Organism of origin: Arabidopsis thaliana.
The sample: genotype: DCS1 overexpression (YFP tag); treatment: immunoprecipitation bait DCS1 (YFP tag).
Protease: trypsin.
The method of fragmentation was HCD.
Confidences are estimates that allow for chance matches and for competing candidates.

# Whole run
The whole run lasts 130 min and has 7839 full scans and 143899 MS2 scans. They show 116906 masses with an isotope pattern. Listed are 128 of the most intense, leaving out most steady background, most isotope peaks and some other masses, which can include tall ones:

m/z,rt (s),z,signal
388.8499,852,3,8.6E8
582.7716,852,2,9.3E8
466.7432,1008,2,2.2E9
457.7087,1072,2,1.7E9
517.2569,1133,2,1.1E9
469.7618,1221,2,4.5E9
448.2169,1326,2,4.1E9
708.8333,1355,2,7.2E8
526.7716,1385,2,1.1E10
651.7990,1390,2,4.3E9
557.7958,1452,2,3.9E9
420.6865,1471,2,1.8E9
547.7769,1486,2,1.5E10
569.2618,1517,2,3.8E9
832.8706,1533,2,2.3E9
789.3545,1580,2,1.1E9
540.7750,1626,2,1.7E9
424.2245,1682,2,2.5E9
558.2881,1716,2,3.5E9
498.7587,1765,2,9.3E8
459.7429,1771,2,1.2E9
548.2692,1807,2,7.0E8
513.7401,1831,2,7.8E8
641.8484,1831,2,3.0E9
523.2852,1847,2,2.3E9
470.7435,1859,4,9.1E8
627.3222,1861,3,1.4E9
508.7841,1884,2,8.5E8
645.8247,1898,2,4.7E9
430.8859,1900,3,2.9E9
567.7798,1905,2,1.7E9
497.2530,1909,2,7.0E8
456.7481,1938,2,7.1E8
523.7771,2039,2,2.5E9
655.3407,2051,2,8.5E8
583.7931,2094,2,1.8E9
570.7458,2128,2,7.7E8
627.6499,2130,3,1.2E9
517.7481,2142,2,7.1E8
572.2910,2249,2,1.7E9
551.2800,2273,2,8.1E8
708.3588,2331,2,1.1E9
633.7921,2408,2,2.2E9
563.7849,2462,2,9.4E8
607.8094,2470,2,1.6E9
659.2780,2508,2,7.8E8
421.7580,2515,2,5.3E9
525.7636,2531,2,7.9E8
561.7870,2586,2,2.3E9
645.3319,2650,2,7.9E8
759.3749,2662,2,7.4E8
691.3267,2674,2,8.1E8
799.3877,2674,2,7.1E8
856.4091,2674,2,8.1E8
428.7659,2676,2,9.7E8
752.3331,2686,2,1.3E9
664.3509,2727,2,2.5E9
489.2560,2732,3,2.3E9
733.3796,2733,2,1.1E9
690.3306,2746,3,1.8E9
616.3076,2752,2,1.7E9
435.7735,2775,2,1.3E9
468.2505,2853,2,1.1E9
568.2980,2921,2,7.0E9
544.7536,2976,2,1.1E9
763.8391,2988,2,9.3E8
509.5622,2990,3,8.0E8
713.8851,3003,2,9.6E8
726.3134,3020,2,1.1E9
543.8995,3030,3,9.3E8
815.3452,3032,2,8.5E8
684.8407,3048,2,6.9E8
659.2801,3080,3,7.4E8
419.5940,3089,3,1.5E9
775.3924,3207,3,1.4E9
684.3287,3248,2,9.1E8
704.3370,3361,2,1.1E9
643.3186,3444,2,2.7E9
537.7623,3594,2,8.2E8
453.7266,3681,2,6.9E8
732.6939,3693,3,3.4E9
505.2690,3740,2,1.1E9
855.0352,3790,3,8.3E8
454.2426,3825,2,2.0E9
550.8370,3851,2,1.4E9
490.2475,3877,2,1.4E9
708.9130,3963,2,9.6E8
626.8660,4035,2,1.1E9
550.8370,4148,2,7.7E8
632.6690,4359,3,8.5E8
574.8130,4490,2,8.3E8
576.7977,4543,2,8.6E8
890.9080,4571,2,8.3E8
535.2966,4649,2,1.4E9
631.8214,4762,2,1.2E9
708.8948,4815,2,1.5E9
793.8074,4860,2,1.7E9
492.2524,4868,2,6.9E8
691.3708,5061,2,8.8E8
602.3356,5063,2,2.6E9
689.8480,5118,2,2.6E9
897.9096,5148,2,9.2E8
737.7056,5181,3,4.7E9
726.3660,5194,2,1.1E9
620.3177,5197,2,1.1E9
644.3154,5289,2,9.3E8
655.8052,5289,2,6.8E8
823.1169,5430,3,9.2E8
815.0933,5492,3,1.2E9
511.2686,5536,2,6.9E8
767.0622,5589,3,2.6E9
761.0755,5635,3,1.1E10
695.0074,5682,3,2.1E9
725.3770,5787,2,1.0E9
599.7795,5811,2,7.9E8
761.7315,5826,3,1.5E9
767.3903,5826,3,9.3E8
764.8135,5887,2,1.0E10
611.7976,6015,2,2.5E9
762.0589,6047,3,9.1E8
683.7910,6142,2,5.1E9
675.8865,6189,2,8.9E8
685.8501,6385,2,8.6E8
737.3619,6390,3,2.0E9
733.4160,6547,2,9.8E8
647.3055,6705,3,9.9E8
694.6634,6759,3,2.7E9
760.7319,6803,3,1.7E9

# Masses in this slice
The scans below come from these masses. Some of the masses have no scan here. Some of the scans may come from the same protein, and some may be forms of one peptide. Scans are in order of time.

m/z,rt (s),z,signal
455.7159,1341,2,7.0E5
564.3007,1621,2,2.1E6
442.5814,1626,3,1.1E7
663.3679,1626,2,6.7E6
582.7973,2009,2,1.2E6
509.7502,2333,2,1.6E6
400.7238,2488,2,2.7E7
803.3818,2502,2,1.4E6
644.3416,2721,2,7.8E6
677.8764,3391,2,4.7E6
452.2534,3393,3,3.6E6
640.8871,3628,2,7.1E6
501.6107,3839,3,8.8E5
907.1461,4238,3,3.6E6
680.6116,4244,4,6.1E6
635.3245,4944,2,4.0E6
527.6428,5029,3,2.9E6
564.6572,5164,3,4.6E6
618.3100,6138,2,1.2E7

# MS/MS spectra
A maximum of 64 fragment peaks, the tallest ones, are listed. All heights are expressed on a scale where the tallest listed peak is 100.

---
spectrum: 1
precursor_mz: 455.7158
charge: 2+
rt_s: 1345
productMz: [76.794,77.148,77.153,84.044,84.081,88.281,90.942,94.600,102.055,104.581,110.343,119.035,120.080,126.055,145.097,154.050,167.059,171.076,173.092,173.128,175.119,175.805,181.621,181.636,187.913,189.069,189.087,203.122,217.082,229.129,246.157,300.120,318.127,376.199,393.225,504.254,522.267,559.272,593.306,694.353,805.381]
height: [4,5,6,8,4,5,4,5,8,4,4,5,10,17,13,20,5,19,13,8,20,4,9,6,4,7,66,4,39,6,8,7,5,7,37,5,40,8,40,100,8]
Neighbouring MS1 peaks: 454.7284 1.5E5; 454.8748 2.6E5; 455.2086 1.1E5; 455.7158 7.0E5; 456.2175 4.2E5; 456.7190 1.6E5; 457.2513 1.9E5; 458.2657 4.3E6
Proposed sequence: SETAEFAR
Conf.: 99%
Alternative assignments: none found
Annotated peaks:
- 175.119: y1
- 246.157: y2
- 393.225: y3
- 522.267: y4
- 593.306: y5
- 694.353: y6
- 217.082: b2
- 318.127: b3
- 229.129: y2-17
- 376.199: y3-17
- 504.254: y4-18
- 805.381: y7-18
- 300.120: b3-18
- 189.087: a2
- 145.097: internal TA-28
- 173.092: internal TA
- 84.044: Imm-E-18
- 102.055: Imm-E
- 120.080: Imm-F

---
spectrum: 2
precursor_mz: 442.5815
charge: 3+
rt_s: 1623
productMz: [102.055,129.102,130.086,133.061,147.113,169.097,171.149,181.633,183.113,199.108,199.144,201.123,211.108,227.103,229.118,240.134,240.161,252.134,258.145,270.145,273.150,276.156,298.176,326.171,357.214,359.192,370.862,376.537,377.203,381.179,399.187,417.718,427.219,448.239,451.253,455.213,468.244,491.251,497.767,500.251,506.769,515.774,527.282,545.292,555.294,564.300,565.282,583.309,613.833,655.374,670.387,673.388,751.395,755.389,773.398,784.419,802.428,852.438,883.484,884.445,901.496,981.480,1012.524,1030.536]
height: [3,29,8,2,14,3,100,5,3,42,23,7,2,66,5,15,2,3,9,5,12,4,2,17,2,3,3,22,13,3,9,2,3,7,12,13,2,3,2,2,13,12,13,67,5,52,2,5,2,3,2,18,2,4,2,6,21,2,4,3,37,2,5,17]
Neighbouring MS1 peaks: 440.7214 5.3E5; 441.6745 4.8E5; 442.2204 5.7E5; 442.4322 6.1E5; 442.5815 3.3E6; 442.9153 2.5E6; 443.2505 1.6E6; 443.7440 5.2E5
Proposed sequence: VVPEVEKPATEK
Conf.: 99%
Alternative assignments: none found
Annotated peaks:
- 147.113: y1
- 276.156: y2
- 377.203: y3
- 448.239: y4
- 545.292: y5
- 273.150: y5^2
- 673.388: y6
- 802.428: y7
- 901.496: y8
- 451.253: y8^2
- 1030.536: y9
- 515.774: y9^2
- 564.300: y10^2
- 376.537: y10^3
- 613.833: y11^2
- 199.144: b2
- 129.102: y1-18
- 130.086: y1-17
- 258.145: y2-18
- 359.192: y3-18
- 527.282: y5-18
- 655.374: y6-18
- 784.419: y7-18
- 883.484: y8-18
- 1012.524: y9-18
- 506.769: y9-18^2
- 555.294: y10-18^2
- 171.149: a2
- 169.097: internal PA
- 199.108: internal PE-28
- 201.123: internal EV-28
- 211.108: internal EV-18
- 227.103: internal PE
- 229.118: internal EV
- 252.134: internal PAT-18
- 270.145: internal PAT
- 326.171: internal VPE
- 357.214: internal VEK
- 399.187: internal PATE
- 455.213: internal PEVE
- 583.309: internal PEVEK
- 102.055: Imm-E

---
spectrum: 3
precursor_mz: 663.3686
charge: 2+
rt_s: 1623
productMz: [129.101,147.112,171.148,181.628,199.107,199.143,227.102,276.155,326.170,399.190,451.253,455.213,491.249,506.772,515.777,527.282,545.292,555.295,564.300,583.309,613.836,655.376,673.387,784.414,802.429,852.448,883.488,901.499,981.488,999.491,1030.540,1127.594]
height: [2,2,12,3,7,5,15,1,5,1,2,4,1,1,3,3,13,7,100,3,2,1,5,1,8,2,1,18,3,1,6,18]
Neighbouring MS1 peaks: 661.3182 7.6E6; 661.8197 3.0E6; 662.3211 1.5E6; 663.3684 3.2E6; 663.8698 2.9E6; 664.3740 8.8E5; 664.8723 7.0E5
Same neutral mass as scan 2, in a different charge state and at about the same time. Shared peaks include that scan's y6, y7, y8, y8^2, y9, y9^2, y10^2 and y11^2.
Proposed sequence: VVPEVEKPATEK
Conf.: 99%
Alternative assignments: none found
Annotated peaks:
- 147.112: y1
- 276.155: y2
- 545.292: y5
- 673.387: y6
- 802.429: y7
- 901.499: y8
- 451.253: y8^2
- 1030.540: y9
- 515.777: y9^2
- 1127.594: y10
- 564.300: y10^2
- 613.836: y11^2
- 199.143: b2
- 129.101: y1-18
- 527.282: y5-18
- 655.376: y6-18
- 784.414: y7-18
- 883.488: y8-18
- 506.772: y9-18^2
- 555.295: y10-18^2
- 171.148: a2
- 199.107: internal PE-28
- 227.102: internal PE
- 326.170: internal VPE
- 399.190: internal PATE
- 455.213: internal PEVE
- 583.309: internal PEVEK

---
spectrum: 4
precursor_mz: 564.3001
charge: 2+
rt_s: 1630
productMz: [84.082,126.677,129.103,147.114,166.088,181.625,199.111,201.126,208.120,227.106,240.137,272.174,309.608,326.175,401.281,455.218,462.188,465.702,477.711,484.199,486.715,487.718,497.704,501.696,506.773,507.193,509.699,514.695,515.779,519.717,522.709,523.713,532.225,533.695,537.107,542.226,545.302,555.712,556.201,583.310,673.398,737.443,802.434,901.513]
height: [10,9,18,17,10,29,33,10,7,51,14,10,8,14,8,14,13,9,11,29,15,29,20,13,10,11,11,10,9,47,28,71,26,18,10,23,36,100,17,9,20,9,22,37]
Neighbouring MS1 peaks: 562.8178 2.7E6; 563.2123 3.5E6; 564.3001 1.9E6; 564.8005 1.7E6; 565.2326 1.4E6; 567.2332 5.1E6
Against scan 3, this peptide measures about 198.14 Da lighter. Recurring here: scan 3's y1, y5, y6, y7, y8 and y9^2.
Proposed sequence: PEVEKPATEK
Conf.: 99%
Alternative assignments: none found
Annotated peaks:
- 147.114: y1
- 545.302: y5
- 673.398: y6
- 802.434: y7
- 901.513: y8
- 515.779: y9^2
- 227.106: b2
- 326.175: b3
- 455.218: b4
- 583.310: b5
- 129.103: y1-18
- 506.773: y9-18^2
- 199.111: a2
- 84.082: Imm-K-17

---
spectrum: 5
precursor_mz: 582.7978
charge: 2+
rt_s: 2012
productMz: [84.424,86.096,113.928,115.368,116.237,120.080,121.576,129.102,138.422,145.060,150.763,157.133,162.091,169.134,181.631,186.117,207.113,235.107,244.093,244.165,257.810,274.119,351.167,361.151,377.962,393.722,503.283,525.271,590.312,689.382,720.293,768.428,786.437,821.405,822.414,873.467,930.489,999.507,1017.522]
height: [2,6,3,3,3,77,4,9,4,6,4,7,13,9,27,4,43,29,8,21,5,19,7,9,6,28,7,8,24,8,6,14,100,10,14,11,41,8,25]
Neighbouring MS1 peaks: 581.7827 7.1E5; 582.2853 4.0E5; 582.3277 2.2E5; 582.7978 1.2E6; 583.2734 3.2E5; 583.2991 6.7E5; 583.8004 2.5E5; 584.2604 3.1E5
Proposed sequence: FSGSPVSTGTPK
Conf.: 99%
Alternative assignments: none found
Annotated peaks:
- 244.165: y2
- 503.283: y5
- 590.312: y6
- 689.382: y7
- 786.437: y8
- 393.722: y8^2
- 873.467: y9
- 930.489: y10
- 1017.522: y11
- 235.107: b2
- 129.102: y1-18
- 768.428: y8-18
- 999.507: y11-18
- 274.119: b3-18
- 361.151: b4-18
- 207.113: a2
- 145.060: internal SG
- 120.080: Imm-F

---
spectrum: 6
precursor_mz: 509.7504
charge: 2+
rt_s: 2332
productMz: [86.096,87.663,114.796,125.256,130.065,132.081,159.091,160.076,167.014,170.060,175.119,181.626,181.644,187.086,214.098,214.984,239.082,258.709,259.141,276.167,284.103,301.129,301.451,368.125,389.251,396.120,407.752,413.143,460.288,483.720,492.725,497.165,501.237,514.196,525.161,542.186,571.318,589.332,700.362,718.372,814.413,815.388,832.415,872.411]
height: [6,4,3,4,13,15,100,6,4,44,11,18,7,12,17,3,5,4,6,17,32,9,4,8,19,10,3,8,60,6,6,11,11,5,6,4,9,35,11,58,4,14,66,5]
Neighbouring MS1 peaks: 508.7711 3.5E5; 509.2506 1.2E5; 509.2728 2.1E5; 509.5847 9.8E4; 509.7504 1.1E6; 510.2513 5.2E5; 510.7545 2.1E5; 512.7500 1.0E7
Proposed sequence: WNEEAITR
Conf.: 99%
Alternative assignments: none found
Annotated peaks:
- 175.119: y1
- 276.167: y2
- 389.251: y3
- 460.288: y4
- 589.332: y5
- 718.372: y6
- 832.415: y7
- 301.129: b2
- 259.141: y2-17
- 571.318: y5-18
- 700.362: y6-18
- 814.413: y7-18
- 815.388: y7-17
- 284.103: b2-17
- 413.143: b3-17
- 542.186: b4-17
- 501.237: precursor-17^2
- 86.096: Imm-L/I
- 159.091: Imm-W

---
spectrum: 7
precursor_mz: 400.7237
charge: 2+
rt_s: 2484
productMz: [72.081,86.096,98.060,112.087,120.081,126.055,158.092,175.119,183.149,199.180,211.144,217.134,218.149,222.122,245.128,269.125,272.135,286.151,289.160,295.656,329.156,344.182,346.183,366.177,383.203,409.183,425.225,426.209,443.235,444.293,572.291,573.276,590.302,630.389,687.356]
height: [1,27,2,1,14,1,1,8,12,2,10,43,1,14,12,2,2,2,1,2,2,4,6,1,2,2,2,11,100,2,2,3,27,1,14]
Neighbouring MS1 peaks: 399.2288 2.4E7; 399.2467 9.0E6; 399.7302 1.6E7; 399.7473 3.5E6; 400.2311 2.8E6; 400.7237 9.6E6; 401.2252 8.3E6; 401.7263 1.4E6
Proposed sequence: LPFPGNR
Conf.: 99%
Alternative assignments: none found
Annotated peaks:
- 175.119: y1
- 289.160: y2
- 346.183: y3
- 443.235: y4
- 222.122: y4^2
- 590.302: y5
- 295.656: y5^2
- 687.356: y6
- 344.182: y6^2
- 211.144: b2
- 158.092: y1-17
- 272.135: y2-17
- 329.156: y3-17
- 425.225: y4-18
- 426.209: y4-17
- 573.276: y5-17
- 183.149: a2
- 217.134: internal PF-28
- 245.128: internal PF
- 269.125: internal PGN
- 86.096: Imm-L/I
- 112.087: Imm-R-17
- 120.081: Imm-F

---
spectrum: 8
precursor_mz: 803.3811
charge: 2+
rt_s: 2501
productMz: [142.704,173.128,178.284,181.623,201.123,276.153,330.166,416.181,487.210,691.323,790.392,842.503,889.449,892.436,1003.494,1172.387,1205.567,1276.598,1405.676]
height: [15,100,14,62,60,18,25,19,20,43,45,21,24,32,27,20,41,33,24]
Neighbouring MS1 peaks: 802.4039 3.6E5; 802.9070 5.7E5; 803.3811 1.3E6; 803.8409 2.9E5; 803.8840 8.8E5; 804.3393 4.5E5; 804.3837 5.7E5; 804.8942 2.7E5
Proposed sequence: TVEASDNVVSDNVEK
Conf.: 99%
Alternative assignments: none found
Annotated peaks:
- 276.153: y2
- 691.323: y6
- 790.392: y7
- 889.449: y8
- 1003.494: y9
- 1205.567: y11
- 1276.598: y12
- 201.123: b2
- 330.166: b3
- 173.128: a2

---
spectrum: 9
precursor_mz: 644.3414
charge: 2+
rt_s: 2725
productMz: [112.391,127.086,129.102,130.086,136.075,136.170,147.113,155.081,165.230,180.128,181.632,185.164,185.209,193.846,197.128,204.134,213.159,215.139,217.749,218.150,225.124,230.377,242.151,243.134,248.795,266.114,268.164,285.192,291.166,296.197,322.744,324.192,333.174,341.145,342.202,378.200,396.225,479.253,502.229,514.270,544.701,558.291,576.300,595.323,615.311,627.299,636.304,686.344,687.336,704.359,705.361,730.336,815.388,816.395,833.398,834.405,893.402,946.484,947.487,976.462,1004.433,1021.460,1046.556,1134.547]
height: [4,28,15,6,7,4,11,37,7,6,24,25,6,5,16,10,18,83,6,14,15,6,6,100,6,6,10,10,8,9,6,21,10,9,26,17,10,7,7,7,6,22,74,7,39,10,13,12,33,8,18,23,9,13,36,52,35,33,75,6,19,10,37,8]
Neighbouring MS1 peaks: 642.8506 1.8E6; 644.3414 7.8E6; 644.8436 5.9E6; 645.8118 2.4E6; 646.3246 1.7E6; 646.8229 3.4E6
Proposed sequence: ELVLEQPTSSGK
Conf.: 99%
Alternative assignments: none found
Annotated peaks:
- 147.113: y1
- 204.134: y2
- 291.166: y3
- 378.200: y4
- 576.300: y6
- 704.359: y7
- 833.398: y8
- 946.484: y9
- 243.134: b2
- 342.202: b3
- 129.102: y1-18
- 130.086: y1-17
- 558.291: y6-18
- 686.344: y7-18
- 687.336: y7-17
- 815.388: y8-18
- 514.270: y10-18^2
- 225.124: b2-18
- 324.192: b3-18
- 215.139: a2
- 185.164: internal LV-28
- 213.159: internal LV

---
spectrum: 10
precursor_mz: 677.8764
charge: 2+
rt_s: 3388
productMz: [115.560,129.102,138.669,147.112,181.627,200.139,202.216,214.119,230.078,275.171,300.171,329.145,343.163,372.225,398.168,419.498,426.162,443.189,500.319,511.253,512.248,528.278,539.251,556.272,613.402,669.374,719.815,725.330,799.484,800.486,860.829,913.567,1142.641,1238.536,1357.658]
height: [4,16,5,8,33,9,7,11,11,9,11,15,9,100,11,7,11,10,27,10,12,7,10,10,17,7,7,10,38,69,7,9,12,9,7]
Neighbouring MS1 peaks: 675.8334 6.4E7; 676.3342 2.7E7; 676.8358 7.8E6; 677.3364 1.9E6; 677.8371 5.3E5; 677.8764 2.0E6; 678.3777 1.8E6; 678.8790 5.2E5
Proposed sequence: GGVDNIWIKPGAK
Conf.: 99%
Alternative assignments: none found
Annotated peaks:
- 147.112: y1
- 275.171: y3
- 372.225: y4
- 500.319: y5
- 613.402: y6
- 799.484: y7
- 214.119: b3
- 329.145: b4
- 443.189: b5
- 556.272: b6
- 129.102: y1-18
- 200.139: y2-18
- 426.162: b5-17
- 539.251: b6-17
- 725.330: b7-17
- 528.278: a6
- 230.078: internal DN
- 300.171: internal IW
- 343.163: internal DNI

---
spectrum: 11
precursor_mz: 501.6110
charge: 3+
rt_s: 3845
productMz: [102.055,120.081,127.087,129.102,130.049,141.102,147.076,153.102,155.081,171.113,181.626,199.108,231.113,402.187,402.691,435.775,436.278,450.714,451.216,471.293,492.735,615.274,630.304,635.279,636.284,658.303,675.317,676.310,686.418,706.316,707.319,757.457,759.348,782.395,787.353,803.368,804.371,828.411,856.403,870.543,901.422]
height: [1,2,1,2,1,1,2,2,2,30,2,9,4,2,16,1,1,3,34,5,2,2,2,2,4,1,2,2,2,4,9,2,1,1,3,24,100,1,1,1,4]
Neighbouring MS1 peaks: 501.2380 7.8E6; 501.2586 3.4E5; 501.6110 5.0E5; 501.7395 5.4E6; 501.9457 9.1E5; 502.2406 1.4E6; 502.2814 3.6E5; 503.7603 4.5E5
Proposed sequence: QFEDILASKPQVK
Conf.: 85%
Alternative assignments: other, 15%
Annotated peaks:
- 471.293: y4
- 686.418: y6
- 757.457: y7
- 870.543: y8
- 435.775: y8^2
- 129.102: y1-18
- 615.274: b5-18
- 102.055: Imm-E
- 120.081: Imm-F

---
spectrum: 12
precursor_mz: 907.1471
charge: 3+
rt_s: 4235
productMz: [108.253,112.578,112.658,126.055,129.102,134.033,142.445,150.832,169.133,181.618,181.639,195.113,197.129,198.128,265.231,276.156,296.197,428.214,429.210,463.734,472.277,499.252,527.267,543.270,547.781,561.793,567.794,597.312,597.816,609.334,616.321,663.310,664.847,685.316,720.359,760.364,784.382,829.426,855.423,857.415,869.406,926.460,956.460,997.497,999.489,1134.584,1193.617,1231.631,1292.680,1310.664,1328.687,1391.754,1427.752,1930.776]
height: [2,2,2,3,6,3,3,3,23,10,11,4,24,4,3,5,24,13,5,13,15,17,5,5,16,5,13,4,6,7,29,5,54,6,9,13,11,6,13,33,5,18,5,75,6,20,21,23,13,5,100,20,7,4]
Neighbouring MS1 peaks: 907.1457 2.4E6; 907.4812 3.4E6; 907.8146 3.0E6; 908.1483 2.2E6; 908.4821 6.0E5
Proposed sequence: KPEDGSAVAAAPVVVPPPVEEAHPVEK
Conf.: 99%
Alternative assignments: none found
Annotated peaks:
- 276.156: y2
- 472.277: y4
- 609.334: y5
- 1134.584: y10
- 567.794: y10^2
- 1231.631: y11
- 616.321: y11^2
- 1328.687: y12
- 664.847: y12^2
- 1427.752: y13
- 685.316: b7
- 784.382: b8
- 855.423: b9
- 428.214: b9^2
- 926.460: b10
- 463.734: b10^2
- 997.497: b11
- 499.252: b11^2
- 547.781: b12^2
- 1193.617: b13
- 597.312: b13^2
- 1292.680: b14
- 1391.754: b15
- 129.102: y1-18
- 1310.664: y12-18
- 169.133: internal PV-28
- 195.113: internal PP
- 197.129: internal PV
- 296.197: internal PVV
- 663.310: internal PVEEAH

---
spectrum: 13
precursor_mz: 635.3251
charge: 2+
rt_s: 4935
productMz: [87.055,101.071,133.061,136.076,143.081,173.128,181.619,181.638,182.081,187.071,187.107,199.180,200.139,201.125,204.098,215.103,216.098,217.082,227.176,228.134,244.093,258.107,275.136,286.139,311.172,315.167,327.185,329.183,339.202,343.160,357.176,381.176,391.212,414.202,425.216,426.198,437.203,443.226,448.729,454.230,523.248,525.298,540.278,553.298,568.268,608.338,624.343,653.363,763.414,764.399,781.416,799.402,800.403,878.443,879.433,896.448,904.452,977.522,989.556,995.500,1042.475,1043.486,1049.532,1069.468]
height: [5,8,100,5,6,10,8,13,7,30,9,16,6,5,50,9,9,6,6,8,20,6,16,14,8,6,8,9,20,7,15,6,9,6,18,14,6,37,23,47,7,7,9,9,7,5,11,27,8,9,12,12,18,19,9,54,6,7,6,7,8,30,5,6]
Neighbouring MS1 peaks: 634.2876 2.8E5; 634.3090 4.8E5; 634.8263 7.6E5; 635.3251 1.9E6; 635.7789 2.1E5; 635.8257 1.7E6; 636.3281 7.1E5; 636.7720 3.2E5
Proposed sequence: QSLNPLQDVAAN
Conf.: 99%
Alternative assignments: none found
Annotated peaks:
- 133.061: y1
- 204.098: y2
- 275.136: y3
- 216.098: b2
- 329.183: b3
- 443.226: b4
- 540.278: b5
- 653.363: b6
- 781.416: b7
- 896.448: b8
- 187.071: y2-17
- 258.107: y3-17
- 357.176: y4-17
- 311.172: b3-18
- 425.216: b4-18
- 426.198: b4-17
- 523.248: b5-17
- 763.414: b7-18
- 764.399: b7-17
- 878.443: b8-18
- 1049.532: b10-17
- 101.071: a1
- 143.081: internal AA
- 173.128: internal SL-28
- 187.107: internal DV-28
- 200.139: internal LN-28
- 201.125: internal SL
- 215.103: internal DV
- 228.134: internal LN
- 244.093: internal QD
- 286.139: internal DVA
- 315.167: internal SLN
- 339.202: internal PLQ
- 343.160: internal QDV
- 454.230: internal PLQD
- 553.298: internal PLQDV
- 87.055: Imm-N

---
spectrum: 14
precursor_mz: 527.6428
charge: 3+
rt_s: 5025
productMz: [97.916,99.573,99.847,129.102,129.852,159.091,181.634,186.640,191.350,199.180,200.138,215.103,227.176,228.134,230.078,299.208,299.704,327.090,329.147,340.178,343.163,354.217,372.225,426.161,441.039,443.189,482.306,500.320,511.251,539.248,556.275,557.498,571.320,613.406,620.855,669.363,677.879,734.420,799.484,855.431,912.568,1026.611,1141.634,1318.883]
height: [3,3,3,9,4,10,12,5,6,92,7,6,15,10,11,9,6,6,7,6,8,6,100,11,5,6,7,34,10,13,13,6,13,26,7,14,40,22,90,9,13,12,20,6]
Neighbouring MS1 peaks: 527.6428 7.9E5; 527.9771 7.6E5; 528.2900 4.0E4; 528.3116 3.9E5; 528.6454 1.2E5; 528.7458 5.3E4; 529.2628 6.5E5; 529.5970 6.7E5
Relative to scan 10, this peptide measures about 226.17 Da heavier. Recurring here: that scan's y4, y5, y6 and y7. Shifted by that mass: that scan's b5 to 669.363 (b7 here).
Proposed sequence: ILGGVDNIWIKPGAK
Conf.: 99%
Alternative assignments: none found
Annotated peaks:
- 372.225: y4
- 500.320: y5
- 613.406: y6
- 799.484: y7
- 912.568: y8
- 1026.611: y9
- 1141.634: y10
- 571.320: y10^2
- 620.855: y11^2
- 677.879: y13^2
- 734.420: y14^2
- 227.176: b2
- 669.363: b7
- 129.102: y1-18
- 200.138: y2-18
- 199.180: a2
- 215.103: internal VD
- 228.134: internal NI
- 230.078: internal DN
- 329.147: internal VDN
- 343.163: internal DNI
- 159.091: Imm-W

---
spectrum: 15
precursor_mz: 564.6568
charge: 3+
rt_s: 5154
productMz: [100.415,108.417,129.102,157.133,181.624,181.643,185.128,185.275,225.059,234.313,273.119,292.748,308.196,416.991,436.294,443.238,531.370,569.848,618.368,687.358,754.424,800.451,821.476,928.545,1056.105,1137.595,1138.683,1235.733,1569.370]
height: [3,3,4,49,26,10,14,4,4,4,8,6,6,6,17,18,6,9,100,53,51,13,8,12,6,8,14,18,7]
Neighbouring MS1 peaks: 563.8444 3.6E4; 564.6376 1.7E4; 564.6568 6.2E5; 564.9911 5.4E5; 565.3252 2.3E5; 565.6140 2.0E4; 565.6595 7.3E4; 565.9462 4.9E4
Proposed sequence: ALSGQPPLKLPFPGNR
Conf.: 90%
Alternative assignments: none found
Annotated peaks:
- 443.238: y4
- 687.358: y6
- 800.451: y7
- 928.545: y8
- 1138.683: y10
- 569.848: y10^2
- 1235.733: y11
- 618.368: y11^2
- 754.424: y14^2
- 185.128: b2
- 157.133: a2
- 273.119: internal SGQ
- 308.196: internal PPL
- 436.294: internal PPLK

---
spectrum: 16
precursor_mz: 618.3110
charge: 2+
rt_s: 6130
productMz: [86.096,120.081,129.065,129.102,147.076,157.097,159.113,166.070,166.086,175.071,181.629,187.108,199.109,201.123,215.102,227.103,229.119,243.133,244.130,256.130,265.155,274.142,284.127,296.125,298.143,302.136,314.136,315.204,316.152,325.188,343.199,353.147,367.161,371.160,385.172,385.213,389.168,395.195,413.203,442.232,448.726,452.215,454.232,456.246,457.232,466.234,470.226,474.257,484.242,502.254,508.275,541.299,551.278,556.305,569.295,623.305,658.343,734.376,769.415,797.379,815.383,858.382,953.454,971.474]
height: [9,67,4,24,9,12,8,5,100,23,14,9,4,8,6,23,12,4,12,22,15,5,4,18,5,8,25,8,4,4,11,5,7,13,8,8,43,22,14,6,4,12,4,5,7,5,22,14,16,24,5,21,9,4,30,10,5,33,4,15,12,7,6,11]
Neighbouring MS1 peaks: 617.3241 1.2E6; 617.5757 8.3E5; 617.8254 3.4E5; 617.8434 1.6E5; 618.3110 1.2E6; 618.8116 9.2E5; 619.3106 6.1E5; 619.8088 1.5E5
Proposed sequence: SSVDLPESVGVF
Conf.: 99%
Alternative assignments: none found
Annotated peaks:
- 166.086: y1
- 265.155: y2
- 508.275: y5
- 734.376: y7
- 175.071: b2
- 274.142: b3
- 389.168: b4
- 502.254: b5
- 815.383: b8
- 971.474: b10
- 256.130: b3-18
- 371.160: b4-18
- 484.242: b5-18
- 797.379: b8-18
- 953.454: b10-18
- 147.076: a2
- 474.257: a5
- 129.102: internal VG-28
- 157.097: internal VG
- 159.113: internal SV-28
- 187.108: internal SV
- 199.109: internal PE-28
- 201.123: internal DL-28
- 215.102: internal VD
- 227.103: internal PE
- 229.119: internal DL
- 244.130: internal SVG
- 284.127: internal SVD-18
- 296.125: internal PES-18
- 298.143: internal ESV-18
- 302.136: internal SVD
- 314.136: internal PES
- 316.152: internal ESV
- 343.199: internal SVGV
- 413.203: internal PESV
- 470.226: internal PESVG
- 569.295: internal PESVGV
- 86.096: Imm-L/I
- 120.081: Imm-F

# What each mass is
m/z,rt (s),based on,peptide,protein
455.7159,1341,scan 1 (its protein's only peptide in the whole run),SETAEFAR,CESA6 (or a close relative) (rests on one peptide)
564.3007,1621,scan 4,PEVEKPATEK,hypothetical protein (A0A178WAJ6)
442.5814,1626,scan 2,VVPEVEKPATEK,hypothetical protein (A0A178WAJ6)
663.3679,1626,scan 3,VVPEVEKPATEK,hypothetical protein (A0A178WAJ6)
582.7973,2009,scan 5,FSGSPVSTGTPK,WEB1
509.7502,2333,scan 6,WNEEAITR,SEC10b (or a close relative)
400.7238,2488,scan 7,LPFPGNR,PAP3
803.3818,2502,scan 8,TVEASDNVVSDNVEK,WEB1
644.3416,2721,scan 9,ELVLEQPTSSGK,hypothetical protein (A0A178WAJ6)
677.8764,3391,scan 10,GGVDNIWIKPGAK,FIB1 (or a close relative)
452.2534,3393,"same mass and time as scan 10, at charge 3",GGVDNIWIKPGAK,FIB1 (or a close relative)
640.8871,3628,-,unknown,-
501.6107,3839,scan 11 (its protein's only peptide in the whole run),QFEDILASKPQVK,Dienelactone hydrolase domain-containing protein (A0A178VJ10) (rests on one peptide)
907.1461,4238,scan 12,KPEDGSAVAAAPVVVPPPVEEAHPVEK,ERD14
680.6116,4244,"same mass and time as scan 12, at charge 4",KPEDGSAVAAAPVVVPPPVEEAHPVEK,ERD14
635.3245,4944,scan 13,QSLNPLQDVAAN,PAP3
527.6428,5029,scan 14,ILGGVDNIWIKPGAK,FIB1 (or a close relative)
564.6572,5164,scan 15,ALSGQPPLKLPFPGNR,PAP3
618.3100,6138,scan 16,SSVDLPESVGVF,PAP3

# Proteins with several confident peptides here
- Scans 2, 3, 4 and 9: 3 peptides of hypothetical protein (At1g56580, A0A178WAJ6). These scans cover residues 109-120 and 139-150 of its 166 residues.
- Scans 5 and 8: 2 peptides of Protein WEAK CHLOROPLAST MOVEMENT UNDER BLUE LIGHT 1 (WEB1, O48724). These scans cover residues 6-20 and 145-156 of its 807 residues.
- Scans 7, 13, 15 and 16: 4 peptides of Probable plastid-lipid-associated protein 3, chloroplastic (PAP3, O82291). These scans cover residues 288-299, 310-321 and 325-340 of its 376 residues.
- Scans 10 and 14: 2 peptides of rRNA 2'-O-methyltransferase fibrillarin 1 (FIB1, Q9FEF8). These scans cover residues 132-146 of its 308 residues. Each could also come from a close relative.